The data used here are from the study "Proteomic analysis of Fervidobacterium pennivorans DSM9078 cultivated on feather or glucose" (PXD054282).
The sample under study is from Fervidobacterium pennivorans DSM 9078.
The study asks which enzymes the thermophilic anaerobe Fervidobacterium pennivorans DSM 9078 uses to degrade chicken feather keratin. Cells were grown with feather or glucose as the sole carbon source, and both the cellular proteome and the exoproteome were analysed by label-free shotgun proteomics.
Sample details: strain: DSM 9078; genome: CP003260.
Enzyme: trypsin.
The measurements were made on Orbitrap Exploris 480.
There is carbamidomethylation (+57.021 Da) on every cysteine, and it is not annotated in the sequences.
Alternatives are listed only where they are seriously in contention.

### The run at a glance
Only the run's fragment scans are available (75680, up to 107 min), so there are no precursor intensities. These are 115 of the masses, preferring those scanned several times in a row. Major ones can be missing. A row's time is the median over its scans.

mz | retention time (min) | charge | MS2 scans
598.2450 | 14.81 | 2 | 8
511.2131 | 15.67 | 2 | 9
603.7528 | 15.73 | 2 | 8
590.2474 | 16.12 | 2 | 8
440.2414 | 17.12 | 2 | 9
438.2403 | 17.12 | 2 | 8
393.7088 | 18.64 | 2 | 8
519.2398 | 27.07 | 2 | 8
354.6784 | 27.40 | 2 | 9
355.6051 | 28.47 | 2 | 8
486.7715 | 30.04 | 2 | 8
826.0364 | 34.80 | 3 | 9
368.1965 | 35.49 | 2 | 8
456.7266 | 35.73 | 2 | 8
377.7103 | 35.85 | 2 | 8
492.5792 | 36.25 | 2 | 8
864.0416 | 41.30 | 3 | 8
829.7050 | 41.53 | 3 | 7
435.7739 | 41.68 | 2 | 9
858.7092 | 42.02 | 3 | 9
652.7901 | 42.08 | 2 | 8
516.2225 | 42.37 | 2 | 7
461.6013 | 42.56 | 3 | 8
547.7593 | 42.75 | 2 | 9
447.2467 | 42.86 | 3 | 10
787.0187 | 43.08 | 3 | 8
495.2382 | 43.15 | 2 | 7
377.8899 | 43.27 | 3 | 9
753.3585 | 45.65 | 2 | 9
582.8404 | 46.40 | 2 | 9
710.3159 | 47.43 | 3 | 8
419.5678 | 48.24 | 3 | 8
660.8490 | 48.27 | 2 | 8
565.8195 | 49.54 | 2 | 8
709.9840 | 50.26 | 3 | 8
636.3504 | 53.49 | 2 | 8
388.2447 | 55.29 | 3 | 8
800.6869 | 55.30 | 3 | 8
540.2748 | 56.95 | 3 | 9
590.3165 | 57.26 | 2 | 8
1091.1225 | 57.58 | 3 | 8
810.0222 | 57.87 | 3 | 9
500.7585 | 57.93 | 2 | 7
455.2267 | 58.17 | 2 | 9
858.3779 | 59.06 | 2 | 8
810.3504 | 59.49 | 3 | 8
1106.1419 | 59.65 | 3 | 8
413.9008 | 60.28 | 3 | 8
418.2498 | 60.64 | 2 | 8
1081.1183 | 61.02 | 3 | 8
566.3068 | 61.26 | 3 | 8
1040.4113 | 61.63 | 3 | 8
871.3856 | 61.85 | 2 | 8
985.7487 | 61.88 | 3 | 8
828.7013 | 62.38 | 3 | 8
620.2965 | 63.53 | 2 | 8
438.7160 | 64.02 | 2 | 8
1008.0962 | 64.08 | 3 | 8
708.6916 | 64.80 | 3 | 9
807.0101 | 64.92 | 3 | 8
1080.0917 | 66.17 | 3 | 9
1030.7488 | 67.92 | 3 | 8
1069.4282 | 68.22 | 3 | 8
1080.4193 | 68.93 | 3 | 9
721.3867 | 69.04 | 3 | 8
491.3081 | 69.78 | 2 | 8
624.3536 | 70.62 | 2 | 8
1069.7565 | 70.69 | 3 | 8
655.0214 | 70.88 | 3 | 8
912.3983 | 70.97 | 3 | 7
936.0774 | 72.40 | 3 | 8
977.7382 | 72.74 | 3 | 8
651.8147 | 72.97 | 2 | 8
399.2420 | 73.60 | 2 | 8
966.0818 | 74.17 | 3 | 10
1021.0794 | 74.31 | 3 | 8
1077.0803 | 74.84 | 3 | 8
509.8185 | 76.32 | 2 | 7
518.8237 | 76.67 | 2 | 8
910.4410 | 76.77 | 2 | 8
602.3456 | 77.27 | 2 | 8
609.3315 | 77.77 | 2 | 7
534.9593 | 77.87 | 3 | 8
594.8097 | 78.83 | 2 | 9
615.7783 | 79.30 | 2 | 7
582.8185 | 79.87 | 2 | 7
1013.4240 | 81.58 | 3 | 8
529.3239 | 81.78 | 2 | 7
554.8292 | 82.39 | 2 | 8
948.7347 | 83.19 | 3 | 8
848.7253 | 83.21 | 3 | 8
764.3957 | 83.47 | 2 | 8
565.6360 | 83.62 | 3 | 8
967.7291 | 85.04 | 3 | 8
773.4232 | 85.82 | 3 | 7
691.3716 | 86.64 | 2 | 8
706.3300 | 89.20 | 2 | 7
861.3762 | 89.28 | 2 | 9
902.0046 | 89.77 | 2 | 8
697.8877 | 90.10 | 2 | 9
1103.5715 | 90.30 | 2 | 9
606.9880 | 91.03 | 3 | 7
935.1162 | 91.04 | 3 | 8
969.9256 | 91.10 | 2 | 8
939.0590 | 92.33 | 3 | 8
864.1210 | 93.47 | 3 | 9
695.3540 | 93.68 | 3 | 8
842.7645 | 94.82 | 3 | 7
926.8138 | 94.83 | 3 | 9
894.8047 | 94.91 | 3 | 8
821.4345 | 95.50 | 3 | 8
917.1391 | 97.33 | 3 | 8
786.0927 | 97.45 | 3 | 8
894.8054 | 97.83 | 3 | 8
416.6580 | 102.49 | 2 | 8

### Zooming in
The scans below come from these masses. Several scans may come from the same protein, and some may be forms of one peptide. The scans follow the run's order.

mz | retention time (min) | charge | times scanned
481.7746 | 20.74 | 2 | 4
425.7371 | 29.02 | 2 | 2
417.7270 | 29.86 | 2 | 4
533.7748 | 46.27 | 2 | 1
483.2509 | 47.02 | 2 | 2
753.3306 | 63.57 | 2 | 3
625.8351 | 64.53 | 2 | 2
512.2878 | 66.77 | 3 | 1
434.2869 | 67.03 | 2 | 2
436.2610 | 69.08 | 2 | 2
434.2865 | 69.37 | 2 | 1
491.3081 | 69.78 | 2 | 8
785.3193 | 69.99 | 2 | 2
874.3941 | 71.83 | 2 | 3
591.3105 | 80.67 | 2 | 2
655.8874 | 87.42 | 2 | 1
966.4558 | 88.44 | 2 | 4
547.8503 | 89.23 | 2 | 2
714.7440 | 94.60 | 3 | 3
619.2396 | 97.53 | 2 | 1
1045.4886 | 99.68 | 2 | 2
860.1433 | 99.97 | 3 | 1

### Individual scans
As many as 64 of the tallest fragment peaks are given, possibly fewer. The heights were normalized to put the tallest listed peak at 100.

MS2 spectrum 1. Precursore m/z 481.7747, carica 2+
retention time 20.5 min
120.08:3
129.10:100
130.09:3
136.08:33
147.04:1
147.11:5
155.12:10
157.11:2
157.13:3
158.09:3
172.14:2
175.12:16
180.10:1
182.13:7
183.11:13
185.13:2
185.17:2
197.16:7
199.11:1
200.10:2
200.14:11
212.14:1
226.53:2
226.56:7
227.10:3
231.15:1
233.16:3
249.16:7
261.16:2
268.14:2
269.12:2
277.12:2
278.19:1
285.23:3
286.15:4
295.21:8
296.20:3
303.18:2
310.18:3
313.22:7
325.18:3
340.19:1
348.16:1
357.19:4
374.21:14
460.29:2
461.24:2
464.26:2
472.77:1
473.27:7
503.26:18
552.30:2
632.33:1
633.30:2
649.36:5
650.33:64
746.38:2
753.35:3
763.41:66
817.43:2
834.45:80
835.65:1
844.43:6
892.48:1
Marked peaks: y1 (175.12); y2 (303.18); y3 (374.21); y4 (503.26); y5 (650.33); y6 (763.41); y7 (834.45); b2 (200.14); b3 (313.22); b4 (460.29); y1-H2O (157.11); y1-NH3 (158.09); y2-NH3 (286.15); y3-NH3 (357.19); y5-NH3 (633.30); y6-NH3 (746.38); y7-NH3 (817.43); b2-H2O (182.13); b2-NH3 (183.11); b3-H2O (295.21); b3-NH3 (296.20); a2 (172.14); a3 (285.23); prec-H2O(2+) (472.77); prec-NH3(2+) (473.27); internal AI-CO (157.13); internal AI (185.13); internal AQ (200.10); internal IF-CO (233.16); internal IF (261.16); internal FE (277.12); internal FEA (348.16); internal AIFE (461.24); F immonium (120.08)
Best hit: KAIFEAQR
Conf.: 0.99
Source protein: ABC-type dipeptide transport system, periplasmic component (Ferpe_1462, H9UDD8)

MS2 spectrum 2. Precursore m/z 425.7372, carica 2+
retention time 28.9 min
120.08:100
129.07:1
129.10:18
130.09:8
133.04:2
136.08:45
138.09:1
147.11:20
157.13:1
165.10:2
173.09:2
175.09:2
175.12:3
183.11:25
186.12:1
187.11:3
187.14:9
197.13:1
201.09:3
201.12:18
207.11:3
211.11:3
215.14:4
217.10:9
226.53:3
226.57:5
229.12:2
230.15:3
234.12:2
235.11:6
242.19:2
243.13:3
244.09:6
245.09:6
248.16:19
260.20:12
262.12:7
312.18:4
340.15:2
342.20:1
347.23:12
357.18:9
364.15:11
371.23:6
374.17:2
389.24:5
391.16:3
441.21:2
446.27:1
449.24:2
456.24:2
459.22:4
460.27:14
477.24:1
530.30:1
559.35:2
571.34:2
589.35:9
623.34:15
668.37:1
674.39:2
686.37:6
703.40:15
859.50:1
Marked peaks: y1 (147.11); y2 (248.16); y3 (347.23); y5 (589.35); y6 (703.40); b2 (262.12); b3 (391.16); y1-H2O (129.10); y1-NH3 (130.09); y2-H2O (230.15); y5-H2O (571.34); y6-NH3 (686.37); b2-NH3 (245.09); a2 (234.12); internal VT-H2O (183.11); internal VT (201.12); internal EI-CO (215.14); internal EI (243.13); internal NE (244.09); internal EIV (342.20); internal NEI (357.18); internal NEIV (456.24); F immonium (120.08)
Best hit: FNEIVTK
Conf.: 0.99
Source protein: ABC-type dipeptide transport system, periplasmic component (Ferpe_1462, H9UDD8)

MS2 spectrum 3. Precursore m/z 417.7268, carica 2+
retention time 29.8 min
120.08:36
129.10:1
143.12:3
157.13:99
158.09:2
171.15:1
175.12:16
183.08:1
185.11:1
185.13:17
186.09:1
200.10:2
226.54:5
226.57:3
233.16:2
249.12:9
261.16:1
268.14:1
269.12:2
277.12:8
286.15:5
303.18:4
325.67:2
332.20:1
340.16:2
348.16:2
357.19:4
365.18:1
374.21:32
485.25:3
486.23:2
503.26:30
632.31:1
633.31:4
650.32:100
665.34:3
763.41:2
Relative to scan 1, this peptide measures about 128.10 Da lighter. Shared peaks include that scan's y1, y2, y3, y4, y5 and y6. Shifted by that mass: that scan's b3 to 185.13 (b2 here), b4 to 332.20 (b3 here).
Marked peaks: y1 (175.12); y2 (303.18); y3 (374.21); y4 (503.26); y5 (650.32); y5(2+) (325.67); y6 (763.41); b2 (185.13); b3 (332.20); y1-NH3 (158.09); y2-NH3 (286.15); y3-NH3 (357.19); y4-H2O (485.25); y4-NH3 (486.23); y5-H2O (632.31); a2 (157.13); internal AQ (200.10); internal IF-CO (233.16); internal FE-CO (249.12); internal IF (261.16); internal FE (277.12); internal FEA (348.16); F immonium (120.08)
Best hit: AIFEAQR
Conf.: 0.99
Source protein: ABC-type dipeptide transport system, periplasmic component (Ferpe_1462, H9UDD8)

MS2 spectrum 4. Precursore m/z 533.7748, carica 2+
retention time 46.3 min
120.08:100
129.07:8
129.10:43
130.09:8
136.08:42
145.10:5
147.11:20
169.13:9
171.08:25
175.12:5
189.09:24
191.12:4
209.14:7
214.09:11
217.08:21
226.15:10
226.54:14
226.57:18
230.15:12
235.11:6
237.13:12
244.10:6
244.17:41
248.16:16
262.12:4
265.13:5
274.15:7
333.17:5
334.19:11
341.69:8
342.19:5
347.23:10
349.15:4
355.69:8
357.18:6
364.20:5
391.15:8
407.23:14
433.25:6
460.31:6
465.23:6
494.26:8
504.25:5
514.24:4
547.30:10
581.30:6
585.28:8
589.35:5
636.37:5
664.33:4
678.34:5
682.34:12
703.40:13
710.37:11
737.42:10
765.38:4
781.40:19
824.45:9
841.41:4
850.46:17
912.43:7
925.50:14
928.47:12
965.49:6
Relative to scan 2, this peptide measures about 216.08 Da heavier. The peaks in common include scan 2's y1, y2, y3, y5 and y6.
Marked peaks: y1 (147.11); y2 (248.16); y3 (347.23); y4 (460.31); y5 (589.35); y6 (703.40); y7 (850.46); y8 (965.49); b2 (217.08); y1-H2O (129.10); y1-NH3 (130.09); y2-H2O (230.15); a2 (189.09); internal NEI (357.18); internal FNEI (504.25); F immonium (120.08)
Best hit: TDFNEIVTK
Conf.: 0.99
Source protein: ABC-type dipeptide transport system, periplasmic component (Ferpe_1462, H9UDD8)

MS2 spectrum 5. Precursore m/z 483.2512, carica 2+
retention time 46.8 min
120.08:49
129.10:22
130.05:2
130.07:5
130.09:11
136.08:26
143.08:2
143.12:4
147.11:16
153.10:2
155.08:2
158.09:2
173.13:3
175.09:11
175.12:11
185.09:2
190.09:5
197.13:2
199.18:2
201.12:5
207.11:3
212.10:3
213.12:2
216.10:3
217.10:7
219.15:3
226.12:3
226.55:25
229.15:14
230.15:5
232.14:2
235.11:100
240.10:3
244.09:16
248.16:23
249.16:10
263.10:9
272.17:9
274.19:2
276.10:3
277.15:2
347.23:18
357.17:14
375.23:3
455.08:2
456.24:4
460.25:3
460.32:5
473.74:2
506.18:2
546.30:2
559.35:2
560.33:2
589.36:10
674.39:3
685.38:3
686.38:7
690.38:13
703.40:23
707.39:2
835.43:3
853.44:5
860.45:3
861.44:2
Compared with scan 4, the neutral mass is about 101.05 Da lighter. Shared peaks include that scan's y1, y2, y3, y4, y5 and y6.
Marked peaks: y1 (147.11); y2 (248.16); y3 (347.23); y4 (460.32); y5 (589.36); y6 (703.40); b2 (263.10); b4 (506.18); y1-H2O (129.10); y1-NH3 (130.09); y2-H2O (230.15); y6-H2O (685.38); y6-NH3 (686.38); a2 (235.11); internal VT-CO (173.13); internal VT (201.12); internal NE-CO (216.10); internal NE (244.09); internal NEI (357.17); F immonium (120.08)
Best hit: DFNEIVTK
Conf.: 0.99
Source protein: ABC-type dipeptide transport system, periplasmic component (Ferpe_1462, H9UDD8)

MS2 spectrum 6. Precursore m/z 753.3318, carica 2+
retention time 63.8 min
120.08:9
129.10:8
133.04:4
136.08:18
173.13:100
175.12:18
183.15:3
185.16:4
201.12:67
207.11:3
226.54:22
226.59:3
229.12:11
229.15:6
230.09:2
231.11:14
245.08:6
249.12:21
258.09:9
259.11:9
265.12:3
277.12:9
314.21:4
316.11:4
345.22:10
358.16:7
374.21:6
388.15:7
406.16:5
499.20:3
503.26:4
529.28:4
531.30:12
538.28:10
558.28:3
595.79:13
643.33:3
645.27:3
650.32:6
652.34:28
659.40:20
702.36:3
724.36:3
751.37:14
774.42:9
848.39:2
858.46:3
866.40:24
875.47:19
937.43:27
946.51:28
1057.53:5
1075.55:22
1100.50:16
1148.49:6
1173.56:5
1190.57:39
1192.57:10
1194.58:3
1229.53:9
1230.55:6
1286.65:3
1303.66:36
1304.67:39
Marked peaks: y1 (175.12); y3 (374.21); y4 (503.26); y5 (650.32); y6 (751.37); y7 (866.40); y8 (937.43); y9 (1100.50); b2 (277.12); b3 (406.16); y7-H2O (848.39); b2-H2O (259.11); b3-H2O (388.15); a2 (249.12); F immonium (120.08); Y immonium (136.08)
Best hit: EFEYADTFEQAR
Conf.: 0.99
Source protein: ABC-type dipeptide transport system, periplasmic component (Ferpe_1462, H9UDD8)

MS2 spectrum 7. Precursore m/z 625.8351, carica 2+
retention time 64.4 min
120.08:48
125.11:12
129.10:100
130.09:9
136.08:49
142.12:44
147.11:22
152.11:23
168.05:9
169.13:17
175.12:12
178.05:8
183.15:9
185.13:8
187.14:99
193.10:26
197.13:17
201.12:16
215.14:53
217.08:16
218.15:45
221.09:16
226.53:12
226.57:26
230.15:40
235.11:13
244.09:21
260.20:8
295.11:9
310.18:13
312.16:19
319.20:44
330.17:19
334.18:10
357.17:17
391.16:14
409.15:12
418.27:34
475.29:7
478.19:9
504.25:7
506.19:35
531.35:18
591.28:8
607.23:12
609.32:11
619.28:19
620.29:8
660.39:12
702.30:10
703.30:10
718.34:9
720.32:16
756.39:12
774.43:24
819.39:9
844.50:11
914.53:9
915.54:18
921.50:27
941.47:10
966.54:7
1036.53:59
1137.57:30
Marked peaks: y2 (218.15); y3 (319.20); y4 (418.27); y5 (531.35); y6 (660.39); y7 (774.43); y8 (921.50); y9 (1036.53); y10 (1137.57); b2 (215.14); b3 (330.17); b5 (591.28); b6 (720.32); y2-NH3 (201.12); b2-H2O (197.13); b3-H2O (312.16); b6-H2O (702.30); b6-NH3 (703.30); a2 (187.14); internal TD (217.08); internal TK (230.15); internal NE (244.09); internal NEI (357.17); internal FNE (391.16); internal TDFN (478.19); internal FNEI (504.25); internal DFNE (506.19); F immonium (120.08)
Best hit: LTDFNEIVTKA
Conf.: 0.99
Source protein: ABC-type dipeptide transport system, periplasmic component (Ferpe_1462, H9UDD8)

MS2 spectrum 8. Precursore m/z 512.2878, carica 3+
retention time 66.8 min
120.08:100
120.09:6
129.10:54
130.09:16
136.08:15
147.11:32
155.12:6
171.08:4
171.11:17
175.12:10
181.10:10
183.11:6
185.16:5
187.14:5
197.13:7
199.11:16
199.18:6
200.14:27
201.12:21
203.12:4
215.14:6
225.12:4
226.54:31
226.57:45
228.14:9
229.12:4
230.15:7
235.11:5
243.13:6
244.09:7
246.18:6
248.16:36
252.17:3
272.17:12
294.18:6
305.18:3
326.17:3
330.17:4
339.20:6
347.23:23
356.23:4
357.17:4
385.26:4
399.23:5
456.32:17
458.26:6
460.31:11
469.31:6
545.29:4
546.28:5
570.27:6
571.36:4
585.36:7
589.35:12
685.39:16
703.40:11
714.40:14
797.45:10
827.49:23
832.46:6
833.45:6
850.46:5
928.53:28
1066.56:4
Relative to scan 4, the neutral mass is about 468.31 Da heavier. Recurring here: scan 4's y1, y2, y3, y4, y5, y6 and y7. Moved by the same mass: that scan's b2 to 685.39 (b6 here).
Marked peaks: y1 (147.11); y2 (248.16); y3 (347.23); y4 (460.31); y5 (589.35); y6 (703.40); y7 (850.46); y9 (1066.56); b2 (228.14); b3 (356.23); b4 (469.31); b6 (685.39); b7 (832.46); y1-H2O (129.10); y1-NH3 (130.09); y2-H2O (230.15); y5-H2O (571.36); y7-NH3 (833.45); b3-NH3 (339.20); a2 (200.14); internal VT-H2O (183.11); internal LT-CO (187.14); internal LT-H2O (197.13); internal VT (201.12); internal LT (215.14); internal EI-H2O (225.12); internal EI (243.13); internal NE (244.09); internal LKLT (456.32); internal KLTD (458.26); F immonium (120.08)
Best hit: NLKLTDFNEIVTK
Conf.: 0.99
Source protein: ABC-type dipeptide transport system, periplasmic component (Ferpe_1462, H9UDD8)

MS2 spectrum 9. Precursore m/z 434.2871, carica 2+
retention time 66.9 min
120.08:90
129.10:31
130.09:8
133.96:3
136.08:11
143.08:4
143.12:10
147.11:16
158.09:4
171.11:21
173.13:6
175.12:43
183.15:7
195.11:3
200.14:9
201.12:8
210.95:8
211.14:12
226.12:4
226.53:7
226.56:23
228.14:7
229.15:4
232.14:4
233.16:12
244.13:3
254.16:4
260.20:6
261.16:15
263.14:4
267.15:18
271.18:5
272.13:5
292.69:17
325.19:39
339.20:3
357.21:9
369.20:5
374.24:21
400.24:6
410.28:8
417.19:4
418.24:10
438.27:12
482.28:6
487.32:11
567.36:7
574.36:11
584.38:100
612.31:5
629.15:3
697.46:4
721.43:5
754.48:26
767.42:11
Marked peaks: y1 (147.11); y2 (260.20); y3 (374.24); y4 (487.32); y5 (584.38); y5(2+) (292.69); y6 (697.46); y7 (754.48); b2 (171.11); y1-H2O (129.10); y1-NH3 (130.09); y3-NH3 (357.21); y5-NH3 (567.36); a2 (143.12); internal PLN (325.19); internal IPLN (438.27)
Best hit: IGIPLNLK
Conf.: 0.99
Source protein: ABC-type dipeptide transport system, periplasmic component (Ferpe_1462, H9UDD8)

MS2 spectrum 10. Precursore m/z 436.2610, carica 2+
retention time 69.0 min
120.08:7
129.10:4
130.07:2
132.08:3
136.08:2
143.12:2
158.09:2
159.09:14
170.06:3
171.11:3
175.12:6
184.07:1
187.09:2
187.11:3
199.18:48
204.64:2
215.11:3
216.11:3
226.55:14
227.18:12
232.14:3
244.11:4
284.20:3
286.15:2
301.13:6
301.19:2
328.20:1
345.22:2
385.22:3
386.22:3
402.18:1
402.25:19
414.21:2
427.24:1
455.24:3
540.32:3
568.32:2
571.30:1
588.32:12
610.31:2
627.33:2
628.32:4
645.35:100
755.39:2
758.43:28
Marked peaks: y1 (175.12); y2 (232.14); y3 (345.22); y4 (402.25); y5 (588.32); y6 (645.35); y7 (758.43); b2 (227.18); b3 (284.20); y1-NH3 (158.09); y2-NH3 (215.11); y3-NH3 (328.20); y4-NH3 (385.22); y5-NH3 (571.30); y5-NH3(2+) (286.15); y6-NH3 (628.32); a2 (199.18); internal LG-CO (143.12); internal LG (171.11); internal GW-CO (216.11); internal GW (244.11); internal GWG (301.13); internal LGWG (414.21); W immonium (159.09)
Best hit: ILGWGIGR
Conf.: 0.99
Source protein: ABC-type dipeptide transport system, periplasmic component (Ferpe_1462, H9UDD8)

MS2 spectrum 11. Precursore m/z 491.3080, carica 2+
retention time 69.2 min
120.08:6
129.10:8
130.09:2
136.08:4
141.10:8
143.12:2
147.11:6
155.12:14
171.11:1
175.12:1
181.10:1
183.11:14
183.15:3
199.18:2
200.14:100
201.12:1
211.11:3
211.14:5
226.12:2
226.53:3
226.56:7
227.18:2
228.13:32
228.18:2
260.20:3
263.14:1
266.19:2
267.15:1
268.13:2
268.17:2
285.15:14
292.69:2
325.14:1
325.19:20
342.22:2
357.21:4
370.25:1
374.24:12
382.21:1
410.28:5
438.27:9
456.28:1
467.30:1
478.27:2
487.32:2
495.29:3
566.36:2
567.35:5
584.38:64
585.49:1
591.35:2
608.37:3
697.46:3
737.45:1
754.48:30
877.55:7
Compared with scan 9, the neutral mass is about 114.04 Da heavier. Shared peaks include that scan's y1, y2, y3, y4, y5, y5(2+), y6 and y7. Moved by the same mass: that scan's b2 to 285.15 (b3 here).
Marked peaks: y1 (147.11); y2 (260.20); y3 (374.24); y4 (487.32); y5 (584.38); y5(2+) (292.69); y6 (697.46); y7 (754.48); b2 (228.13); b3 (285.15); b5 (495.29); b6 (608.37); y1-H2O (129.10); y1-NH3 (130.09); y3-NH3 (357.21); y5-NH3 (567.35); y7-NH3 (737.45); b2-NH3 (211.11); b3-H2O (267.15); b3-NH3 (268.13); b5-NH3 (478.27); b6-NH3 (591.35); a2 (200.14); a5 (467.30); internal IG-CO (143.12); internal IG (171.11); internal IP (211.14); internal GIP (268.17); internal PLN (325.19); internal IPLN (438.27)
Best hit: NIGIPLNLK
Conf.: 0.99
Source protein: ABC-type dipeptide transport system, periplasmic component (Ferpe_1462, H9UDD8)

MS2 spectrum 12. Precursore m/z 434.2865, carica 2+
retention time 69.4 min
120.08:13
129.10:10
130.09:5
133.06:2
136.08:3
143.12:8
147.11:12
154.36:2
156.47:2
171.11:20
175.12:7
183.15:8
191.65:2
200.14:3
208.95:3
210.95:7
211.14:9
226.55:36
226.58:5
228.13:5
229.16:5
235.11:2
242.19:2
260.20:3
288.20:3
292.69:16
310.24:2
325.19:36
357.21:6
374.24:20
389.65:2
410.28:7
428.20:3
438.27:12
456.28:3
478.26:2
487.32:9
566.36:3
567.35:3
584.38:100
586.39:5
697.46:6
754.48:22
The same precursor as scan 9, but 2 min later. Shared peaks include scan 9's y1, y2, y3, y4, y5, y5(2+), y6 and y7.
Marked peaks: y1 (147.11); y2 (260.20); y3 (374.24); y4 (487.32); y5 (584.38); y5(2+) (292.69); y6 (697.46); y7 (754.48); b2 (171.11); y1-H2O (129.10); y1-NH3 (130.09); y2-H2O (242.19); y3-NH3 (357.21); y5-NH3 (567.35); a2 (143.12); internal IP-CO (183.15); internal LN-CO (200.14); internal IP (211.14); internal LN (228.13); internal PLN (325.19); internal IPLN (438.27)
Best hit: IGIPLNLK
Conf.: 0.99
Source protein: ABC-type dipeptide transport system, periplasmic component (Ferpe_1462, H9UDD8)

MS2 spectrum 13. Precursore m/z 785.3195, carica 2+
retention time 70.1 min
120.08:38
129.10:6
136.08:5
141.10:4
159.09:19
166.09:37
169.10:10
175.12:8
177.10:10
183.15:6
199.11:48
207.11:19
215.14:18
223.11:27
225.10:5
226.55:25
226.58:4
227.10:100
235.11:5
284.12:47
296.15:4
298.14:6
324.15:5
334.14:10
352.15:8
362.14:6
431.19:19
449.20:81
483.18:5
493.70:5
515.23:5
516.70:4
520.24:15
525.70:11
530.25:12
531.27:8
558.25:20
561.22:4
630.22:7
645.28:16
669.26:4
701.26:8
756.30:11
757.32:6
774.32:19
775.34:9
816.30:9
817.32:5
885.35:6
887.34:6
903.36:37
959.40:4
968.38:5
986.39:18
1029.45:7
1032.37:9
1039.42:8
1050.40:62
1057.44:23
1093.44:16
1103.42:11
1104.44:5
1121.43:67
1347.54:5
Marked peaks: y1 (166.09); y2 (223.11); y3 (352.15); y4 (449.20); y5 (520.24); b2 (235.11); b4 (558.25); b5 (645.28); b6 (774.32); b7 (903.36); b8 (1050.40); b8(2+) (525.70); b9 (1121.43); b9(2+) (561.22); b11 (1347.54); y3-H2O (334.14); y4-H2O (431.19); b6-H2O (756.30); b7-H2O (885.35); b8-CH4SO (986.39); b8-H2O(2+) (516.70); b9-CH4SO (1057.44); b9-H2O (1103.42); a2 (207.11); a4 (530.25); a9 (1093.44); internal AP-CO (141.10); internal AP (169.10); internal PE-CO (199.11); internal HS (225.10); internal PE (227.10); internal PEG (284.12); internal WH-CO (296.15); internal APE (298.14); internal WH (324.15); internal HSEE (483.18); F immonium (120.08); W immonium (159.09)
Best hit: SFWHSEEM[Oxidation]APEGF
Conf.: 0.99
Source protein: ABC-type dipeptide transport system, periplasmic component (Ferpe_1462, H9UDD8)

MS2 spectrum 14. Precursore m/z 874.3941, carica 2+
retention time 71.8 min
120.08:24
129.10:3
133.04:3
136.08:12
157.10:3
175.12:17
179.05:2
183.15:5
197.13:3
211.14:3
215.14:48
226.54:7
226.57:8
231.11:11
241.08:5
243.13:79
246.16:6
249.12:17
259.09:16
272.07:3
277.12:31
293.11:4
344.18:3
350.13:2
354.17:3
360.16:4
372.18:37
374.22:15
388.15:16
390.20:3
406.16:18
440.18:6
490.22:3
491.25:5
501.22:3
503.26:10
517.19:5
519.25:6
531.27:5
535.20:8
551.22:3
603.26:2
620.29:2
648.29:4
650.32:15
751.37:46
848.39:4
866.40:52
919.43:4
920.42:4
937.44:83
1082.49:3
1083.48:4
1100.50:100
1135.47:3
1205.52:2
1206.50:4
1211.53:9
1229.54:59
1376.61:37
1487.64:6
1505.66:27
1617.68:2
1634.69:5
Against scan 6, this peptide measures about 242.12 Da heavier. The peaks in common include that scan's y1, y3, y4, y5, y6, y7, y8 and y9. Shifted by that mass: that scan's b2 to 519.25 (b4 here), b3 to 648.29 (b5 here).
Marked peaks: y1 (175.12); y2 (246.16); y3 (374.22); y4 (503.26); y5 (650.32); y6 (751.37); y7 (866.40); y8 (937.44); y9 (1100.50); y10 (1229.54); y11 (1376.61); y12 (1505.66); y13 (1634.69); b2 (243.13); b3 (372.18); b4 (519.25); b5 (648.29); y7-H2O (848.39); y8-H2O (919.43); y9-H2O (1082.49); y9-NH3 (1083.48); y10-H2O (1211.53); y12-H2O (1487.64); y13-NH3 (1617.68); b3-H2O (354.17); a2 (215.14); a3 (344.18); a4 (491.25); a5 (620.29); internal TF-H2O (231.11); internal TF (249.12); internal EF (277.12); internal EY (293.11); internal YAD (350.13); internal EEF-H2O (388.15); internal EEF (406.16); internal FEY (440.18); internal EEFE (535.20); F immonium (120.08); Y immonium (136.08)
Best hit: IEEFEYADTFEQAR
Conf.: 0.99
Source protein: ABC-type dipeptide transport system, periplasmic component (Ferpe_1462, H9UDD8)

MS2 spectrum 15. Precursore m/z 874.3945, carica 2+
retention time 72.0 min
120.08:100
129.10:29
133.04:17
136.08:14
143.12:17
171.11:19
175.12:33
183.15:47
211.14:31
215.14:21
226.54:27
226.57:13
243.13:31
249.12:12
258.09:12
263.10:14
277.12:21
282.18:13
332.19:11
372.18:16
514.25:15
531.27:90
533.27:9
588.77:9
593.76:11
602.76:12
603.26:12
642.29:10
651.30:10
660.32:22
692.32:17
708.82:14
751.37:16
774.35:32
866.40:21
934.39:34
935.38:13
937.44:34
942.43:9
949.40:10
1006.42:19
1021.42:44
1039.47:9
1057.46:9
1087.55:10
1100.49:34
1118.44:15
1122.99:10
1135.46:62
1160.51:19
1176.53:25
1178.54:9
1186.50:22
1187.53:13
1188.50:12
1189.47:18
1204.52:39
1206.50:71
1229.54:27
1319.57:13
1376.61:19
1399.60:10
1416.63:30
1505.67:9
The same precursor as scan 14 and at about the same time. The peaks in common include that scan's y1, y6, y7, y8, y9, y10, y11 and y12.
Marked peaks: y1 (175.12); y6 (751.37); y7 (866.40); y8 (937.44); y9 (1100.49); y10 (1229.54); y11 (1376.61); y12 (1505.67); b2 (243.13); b3 (372.18); a2 (215.14); F immonium (120.08); Y immonium (136.08)
Best hit: IEEFEYADTFEQAR
Conf.: 0.99
Source protein: ABC-type dipeptide transport system, periplasmic component (Ferpe_1462, H9UDD8)

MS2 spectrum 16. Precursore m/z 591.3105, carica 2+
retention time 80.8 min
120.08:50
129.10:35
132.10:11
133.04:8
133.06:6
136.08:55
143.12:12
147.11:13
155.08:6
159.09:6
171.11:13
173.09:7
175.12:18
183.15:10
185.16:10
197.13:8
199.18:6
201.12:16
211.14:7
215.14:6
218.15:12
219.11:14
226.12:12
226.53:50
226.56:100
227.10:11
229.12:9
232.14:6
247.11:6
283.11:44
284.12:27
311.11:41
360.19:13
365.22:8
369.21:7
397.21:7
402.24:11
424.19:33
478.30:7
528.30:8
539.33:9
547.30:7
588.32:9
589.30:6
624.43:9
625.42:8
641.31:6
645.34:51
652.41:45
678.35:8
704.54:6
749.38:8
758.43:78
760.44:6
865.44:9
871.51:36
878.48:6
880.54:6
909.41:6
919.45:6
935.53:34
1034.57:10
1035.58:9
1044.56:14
Against scan 10, this peptide measures about 310.10 Da heavier. Recurring here: that scan's y1, y2, y4, y5, y6 and y7.
Marked peaks: y1 (175.12); y2 (232.14); y4 (402.24); y5 (588.32); y6 (645.34); y7 (758.43); y8 (871.51); y9 (1034.57); b2 (311.11); b3 (424.19); b2-CH4SO (247.11); b3-CH4SO (360.19); a2 (283.11); Y immonium (136.08); W immonium (159.09)
Best hit: M[Oxidation]YILGWGIGR
Conf.: 0.99
Source protein: ABC-type dipeptide transport system, periplasmic component (Ferpe_1462, H9UDD8)

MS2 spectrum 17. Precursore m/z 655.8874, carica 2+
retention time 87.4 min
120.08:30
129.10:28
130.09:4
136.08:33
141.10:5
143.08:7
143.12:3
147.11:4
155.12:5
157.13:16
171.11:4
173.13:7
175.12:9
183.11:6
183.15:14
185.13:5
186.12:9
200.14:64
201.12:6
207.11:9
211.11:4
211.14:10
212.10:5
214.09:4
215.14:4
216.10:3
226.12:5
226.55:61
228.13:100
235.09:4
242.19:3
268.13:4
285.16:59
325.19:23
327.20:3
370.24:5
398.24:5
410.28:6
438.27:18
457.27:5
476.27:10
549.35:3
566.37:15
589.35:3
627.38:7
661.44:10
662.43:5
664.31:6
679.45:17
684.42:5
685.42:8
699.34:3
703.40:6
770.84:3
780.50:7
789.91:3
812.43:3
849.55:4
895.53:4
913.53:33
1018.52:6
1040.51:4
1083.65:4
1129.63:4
Compared with scan 11, this peptide measures about 329.16 Da heavier. The peaks in common include that scan's b2 and b3. Shifted by that mass, divided by the ion's charge: scan 11's y1 to 476.27 (y4 here), y2 to 589.35 (y5 here), y3 to 703.40 (y6 here), y5 to 913.53 (y8 here), y5(2+) to 457.27 (y8(2+) here).
Marked peaks: y2 (235.09); y4 (476.27); y5 (589.35); y6 (703.40); y8 (913.53); y8(2+) (457.27); y10 (1083.65); b2 (228.13); b3 (285.16); b4 (398.24); y8-H2O (895.53); b2-NH3 (211.11); b3-NH3 (268.13); a2 (200.14); a4 (370.24); internal PLN (325.19); internal IPLN (438.27); internal PLNLK (566.37)
Best hit: NIGIPLNLKLTD
Conf.: 0.99
Source protein: ABC-type dipeptide transport system, periplasmic component (Ferpe_1462, H9UDD8)

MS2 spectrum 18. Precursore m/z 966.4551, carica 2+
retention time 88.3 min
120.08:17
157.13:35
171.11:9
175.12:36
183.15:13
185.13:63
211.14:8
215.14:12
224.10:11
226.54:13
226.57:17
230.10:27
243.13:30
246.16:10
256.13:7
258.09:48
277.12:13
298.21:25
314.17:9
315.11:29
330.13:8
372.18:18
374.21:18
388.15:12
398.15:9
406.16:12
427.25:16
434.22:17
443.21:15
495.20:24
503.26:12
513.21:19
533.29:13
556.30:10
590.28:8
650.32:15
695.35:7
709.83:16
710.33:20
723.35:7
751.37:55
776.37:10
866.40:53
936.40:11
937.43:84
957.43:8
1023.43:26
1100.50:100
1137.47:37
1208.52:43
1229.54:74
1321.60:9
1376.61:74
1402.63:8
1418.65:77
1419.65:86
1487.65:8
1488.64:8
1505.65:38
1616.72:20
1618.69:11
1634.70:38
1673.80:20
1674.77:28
Against scan 15, this peptide measures about 184.12 Da heavier. Recurring here: scan 15's y1, y6, y7, y8, y9, y10, y11 and y12. Moved by the same mass: scan 15's b2 to 427.25 (b4 here), b3 to 556.30 (b5 here).
Marked peaks: y1 (175.12); y2 (246.16); y3 (374.21); y4 (503.26); y5 (650.32); y6 (751.37); y7 (866.40); y8 (937.43); y9 (1100.50); y10 (1229.54); y11 (1376.61); y12 (1505.65); y13 (1634.70); b2 (185.13); b3 (298.21); b4 (427.25); b5 (556.30); y12-H2O (1487.65); y12-NH3 (1488.64); a2 (157.13); internal IE-CO (215.14); internal IE (243.13); internal EF (277.12); internal IEE (372.18); internal EEF-H2O (388.15); internal EEF (406.16); F immonium (120.08)
Best hit: ALIEEFEYADTFEQAR
Conf.: 0.99
Source protein: ABC-type dipeptide transport system, periplasmic component (Ferpe_1462, H9UDD8)

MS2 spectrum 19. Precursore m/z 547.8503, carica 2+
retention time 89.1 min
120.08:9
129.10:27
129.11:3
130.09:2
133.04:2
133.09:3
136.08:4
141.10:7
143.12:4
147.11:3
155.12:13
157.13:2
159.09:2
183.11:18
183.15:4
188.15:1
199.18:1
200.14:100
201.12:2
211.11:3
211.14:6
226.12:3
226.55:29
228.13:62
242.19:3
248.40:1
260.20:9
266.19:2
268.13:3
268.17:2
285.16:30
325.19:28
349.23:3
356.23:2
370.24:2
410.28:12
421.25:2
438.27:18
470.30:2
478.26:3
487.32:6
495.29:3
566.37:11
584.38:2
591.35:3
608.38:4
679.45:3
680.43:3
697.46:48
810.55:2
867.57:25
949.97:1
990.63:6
Relative to scan 11, this peptide measures about 113.08 Da heavier. Recurring here: that scan's b2, b3, b5 and b6. Moved by the same mass, divided by the ion's charge: that scan's y1 to 260.20 (y2 here), y3 to 487.32 (y4 here), y5 to 697.46 (y6 here), y5(2+) to 349.23 (y6(2+) here), y6 to 810.55 (y7 here).
Marked peaks: y2 (260.20); y4 (487.32); y6 (697.46); y6(2+) (349.23); y7 (810.55); y8 (867.57); b2 (228.13); b3 (285.16); b5 (495.29); b6 (608.38); y2-H2O (242.19); y4-NH3 (470.30); y6-NH3 (680.43); b2-NH3 (211.11); b3-NH3 (268.13); b5-NH3 (478.26); b6-NH3 (591.35); a2 (200.14); internal IP-CO (183.15); internal IP (211.14); internal GIP (268.17); internal PLN (325.19); internal NLK (356.23); internal IPLN (438.27); internal PLNLK (566.37)
Best hit: NIGIPLNLKL
Conf.: 0.99
Source protein: ABC-type dipeptide transport system, periplasmic component (Ferpe_1462, H9UDD8)

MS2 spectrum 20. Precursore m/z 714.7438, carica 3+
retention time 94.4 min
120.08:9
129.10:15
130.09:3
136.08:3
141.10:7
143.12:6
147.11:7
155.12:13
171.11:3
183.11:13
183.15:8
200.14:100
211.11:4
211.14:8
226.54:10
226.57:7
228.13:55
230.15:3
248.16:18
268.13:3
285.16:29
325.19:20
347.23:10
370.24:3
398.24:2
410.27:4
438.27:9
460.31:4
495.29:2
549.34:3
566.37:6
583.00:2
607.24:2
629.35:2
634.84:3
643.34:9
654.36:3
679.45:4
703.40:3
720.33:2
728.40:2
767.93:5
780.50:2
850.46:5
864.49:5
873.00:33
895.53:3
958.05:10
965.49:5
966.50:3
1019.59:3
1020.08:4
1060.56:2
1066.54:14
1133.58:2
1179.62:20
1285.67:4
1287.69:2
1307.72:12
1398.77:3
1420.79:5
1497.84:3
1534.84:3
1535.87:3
Compared with scan 8, the neutral mass is about 607.37 Da heavier. The peaks in common include scan 8's b2, y1, y2, y3, y4, y6 and y9.
Marked peaks: y1 (147.11); y2 (248.16); y3 (347.23); y4 (460.31); y6 (703.40); y8 (965.49); y9 (1066.54); y10 (1179.62); y11 (1307.72); y11(2+) (654.36); y12 (1420.79); y13 (1534.84); y13(2+) (767.93); y15(2+) (873.00); y17(2+) (958.05); b2 (228.13); b3 (285.16); b4 (398.24); b5 (495.29); y1-H2O (129.10); y1-NH3 (130.09); y2-H2O (230.15); y15-NH3(2+) (864.49); b2-NH3 (211.11); b3-NH3 (268.13); b14-H2O (1535.87); a2 (200.14); a4 (370.24); internal IG-CO (143.12); internal IG (171.11); internal IP-CO (183.15); internal IP (211.14); internal PLN (325.19); internal IPLN (438.27); internal PLNLK (566.37); F immonium (120.08)
Best hit: NIGIPLNLKLTDFNEIVTK
Conf.: 0.99
Source protein: ABC-type dipeptide transport system, periplasmic component (Ferpe_1462, H9UDD8)

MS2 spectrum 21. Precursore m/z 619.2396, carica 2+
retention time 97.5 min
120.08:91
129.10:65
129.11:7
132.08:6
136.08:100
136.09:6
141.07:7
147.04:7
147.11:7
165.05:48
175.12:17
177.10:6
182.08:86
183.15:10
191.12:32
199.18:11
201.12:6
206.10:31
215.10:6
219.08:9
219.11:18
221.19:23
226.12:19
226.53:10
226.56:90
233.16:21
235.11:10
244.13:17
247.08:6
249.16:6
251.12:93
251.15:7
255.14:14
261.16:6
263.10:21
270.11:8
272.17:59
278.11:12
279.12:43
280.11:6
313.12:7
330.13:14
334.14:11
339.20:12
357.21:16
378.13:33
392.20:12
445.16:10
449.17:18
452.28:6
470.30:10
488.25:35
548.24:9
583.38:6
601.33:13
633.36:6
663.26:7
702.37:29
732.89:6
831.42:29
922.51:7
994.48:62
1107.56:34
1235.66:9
Marked peaks: y1 (182.08); y2 (313.12); b2 (219.11); b3 (334.14); b4 (449.17); b5 (548.24); b6 (663.26); a2 (191.12); internal DDV (330.13); internal FDD (378.13); internal DDVD (445.16); F immonium (120.08); Y immonium (136.08)
Best hit: AFDDVDFDMY
Conf.: 0.90
Source protein: ABC-type dipeptide transport system, periplasmic component (Ferpe_1462, H9UDD8)

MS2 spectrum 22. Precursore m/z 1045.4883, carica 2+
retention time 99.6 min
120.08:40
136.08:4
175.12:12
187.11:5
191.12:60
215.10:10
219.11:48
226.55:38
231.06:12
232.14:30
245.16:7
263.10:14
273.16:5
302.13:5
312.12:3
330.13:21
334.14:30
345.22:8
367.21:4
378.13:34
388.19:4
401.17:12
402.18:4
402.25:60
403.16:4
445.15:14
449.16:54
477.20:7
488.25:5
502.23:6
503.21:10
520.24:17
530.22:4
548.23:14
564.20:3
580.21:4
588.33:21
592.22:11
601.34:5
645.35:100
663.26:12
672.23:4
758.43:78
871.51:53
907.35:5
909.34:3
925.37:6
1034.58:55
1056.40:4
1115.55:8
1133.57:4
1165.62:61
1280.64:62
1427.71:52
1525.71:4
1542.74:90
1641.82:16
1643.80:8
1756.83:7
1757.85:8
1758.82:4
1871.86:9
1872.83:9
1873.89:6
Against scan 21, the neutral mass is about 852.50 Da heavier. Shared peaks include that scan's b2, b3, b4, b5 and b6. Moved by the same mass: that scan's y1 to 1034.58 (y9 here), y2 to 1165.62 (y10 here).
Marked peaks: y1 (175.12); y2 (232.14); y3 (345.22); y4 (402.25); y5 (588.33); y6 (645.35); y7 (758.43); y8 (871.51); y9 (1034.58); y10 (1165.62); y11 (1280.64); y12 (1427.71); y13 (1542.74); y15 (1756.83); y16 (1871.86); b2 (219.11); b3 (334.14); b4 (449.16); b5 (548.23); b6 (663.26); b9 (1056.40); y13-NH3 (1525.71); b5-H2O (530.22); b8-H2O (907.35); a2 (191.12); a5 (520.24); internal DV-CO (187.11); internal DV (215.10); internal DD (231.06); internal FD (263.10); internal DDV (330.13); internal FDD (378.13); internal DDVD (445.15); internal FDDV (477.20); F immonium (120.08); Y immonium (136.08)
Best hit: AFDDVDFDMYILGWGIGR
Conf.: 0.99
Source protein: ABC-type dipeptide transport system, periplasmic component (Ferpe_1462, H9UDD8)

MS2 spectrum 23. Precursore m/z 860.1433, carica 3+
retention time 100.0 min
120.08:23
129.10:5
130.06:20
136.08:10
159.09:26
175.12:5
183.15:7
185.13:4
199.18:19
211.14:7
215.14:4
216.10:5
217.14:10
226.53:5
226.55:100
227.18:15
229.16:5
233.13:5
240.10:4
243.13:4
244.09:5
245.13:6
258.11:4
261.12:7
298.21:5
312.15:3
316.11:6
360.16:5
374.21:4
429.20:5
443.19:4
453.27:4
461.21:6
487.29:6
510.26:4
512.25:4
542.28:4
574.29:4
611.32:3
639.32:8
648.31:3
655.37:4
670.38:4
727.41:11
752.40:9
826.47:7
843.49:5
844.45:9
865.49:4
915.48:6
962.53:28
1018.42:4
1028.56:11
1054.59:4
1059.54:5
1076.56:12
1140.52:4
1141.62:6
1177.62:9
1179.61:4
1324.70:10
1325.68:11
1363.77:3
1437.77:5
Marked peaks: y4 (510.26); y5 (639.32); y6 (752.40); y7 (865.49); y8 (962.53); y9 (1076.56); y10 (1177.62); y11 (1324.70); y12 (1437.77); b2 (227.18); b3 (298.21); b5 (542.28); b6 (655.37); b8 (915.48); b9 (1028.56); y9-NH3 (1059.54); a2 (199.18); internal AED (316.11); internal LPY (374.21); internal LAED (429.20); internal LPYI (487.29); F immonium (120.08); Y immonium (136.08)
Best hit: ILAEDLPYIILFTNPLIEAYRT
Conf.: 0.99
Source protein: ABC-type dipeptide transport system, periplasmic component (Ferpe_1462, H9UDD8)

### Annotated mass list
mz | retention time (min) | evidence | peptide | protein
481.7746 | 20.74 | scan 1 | KAIFEAQR | ABC-type dipeptide transport system, periplasmic component (H9UDD8)
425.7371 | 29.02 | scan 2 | FNEIVTK | ABC-type dipeptide transport system, periplasmic component (H9UDD8)
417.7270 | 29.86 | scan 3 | AIFEAQR | ABC-type dipeptide transport system, periplasmic component (H9UDD8)
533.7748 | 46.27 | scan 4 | TDFNEIVTK | ABC-type dipeptide transport system, periplasmic component (H9UDD8)
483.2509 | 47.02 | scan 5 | DFNEIVTK | ABC-type dipeptide transport system, periplasmic component (H9UDD8)
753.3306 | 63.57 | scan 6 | EFEYADTFEQAR | ABC-type dipeptide transport system, periplasmic component (H9UDD8)
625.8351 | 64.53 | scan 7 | LTDFNEIVTKA | ABC-type dipeptide transport system, periplasmic component (H9UDD8)
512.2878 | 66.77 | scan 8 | NLKLTDFNEIVTK | ABC-type dipeptide transport system, periplasmic component (H9UDD8)
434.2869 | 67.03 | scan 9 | IGIPLNLK | ABC-type dipeptide transport system, periplasmic component (H9UDD8)
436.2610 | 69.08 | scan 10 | ILGWGIGR | ABC-type dipeptide transport system, periplasmic component (H9UDD8)
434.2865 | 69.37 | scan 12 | IGIPLNLK | ABC-type dipeptide transport system, periplasmic component (H9UDD8)
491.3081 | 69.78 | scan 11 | NIGIPLNLK | ABC-type dipeptide transport system, periplasmic component (H9UDD8)
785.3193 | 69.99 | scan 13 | SFWHSEEM[Oxidation]APEGF | ABC-type dipeptide transport system, periplasmic component (H9UDD8)
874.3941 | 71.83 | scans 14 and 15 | IEEFEYADTFEQAR | ABC-type dipeptide transport system, periplasmic component (H9UDD8)
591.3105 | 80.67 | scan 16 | M[Oxidation]YILGWGIGR | ABC-type dipeptide transport system, periplasmic component (H9UDD8)
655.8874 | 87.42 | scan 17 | NIGIPLNLKLTD | ABC-type dipeptide transport system, periplasmic component (H9UDD8)
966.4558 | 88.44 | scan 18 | ALIEEFEYADTFEQAR | ABC-type dipeptide transport system, periplasmic component (H9UDD8)
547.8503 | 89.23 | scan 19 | NIGIPLNLKL | ABC-type dipeptide transport system, periplasmic component (H9UDD8)
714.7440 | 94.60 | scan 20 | NIGIPLNLKLTDFNEIVTK | ABC-type dipeptide transport system, periplasmic component (H9UDD8)
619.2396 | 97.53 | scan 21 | AFDDVDFDMY | ABC-type dipeptide transport system, periplasmic component (H9UDD8)
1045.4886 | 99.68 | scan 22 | AFDDVDFDMYILGWGIGR | ABC-type dipeptide transport system, periplasmic component (H9UDD8)
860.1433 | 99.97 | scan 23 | ILAEDLPYIILFTNPLIEAYRT | ABC-type dipeptide transport system, periplasmic component (H9UDD8)

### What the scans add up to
- Scans 1, 2, 3, 4, 5, 6, 7, 8, 9, 10, 11, 12, 13, 14, 15, 16, 17, 18, 19, 20, 21, 22 and 23: 21 peptides of ABC-type dipeptide transport system, periplasmic component (Ferpe_1462, H9UDD8). These scans cover residues 465-501, 508-520 and 532-577 of its 604 residues.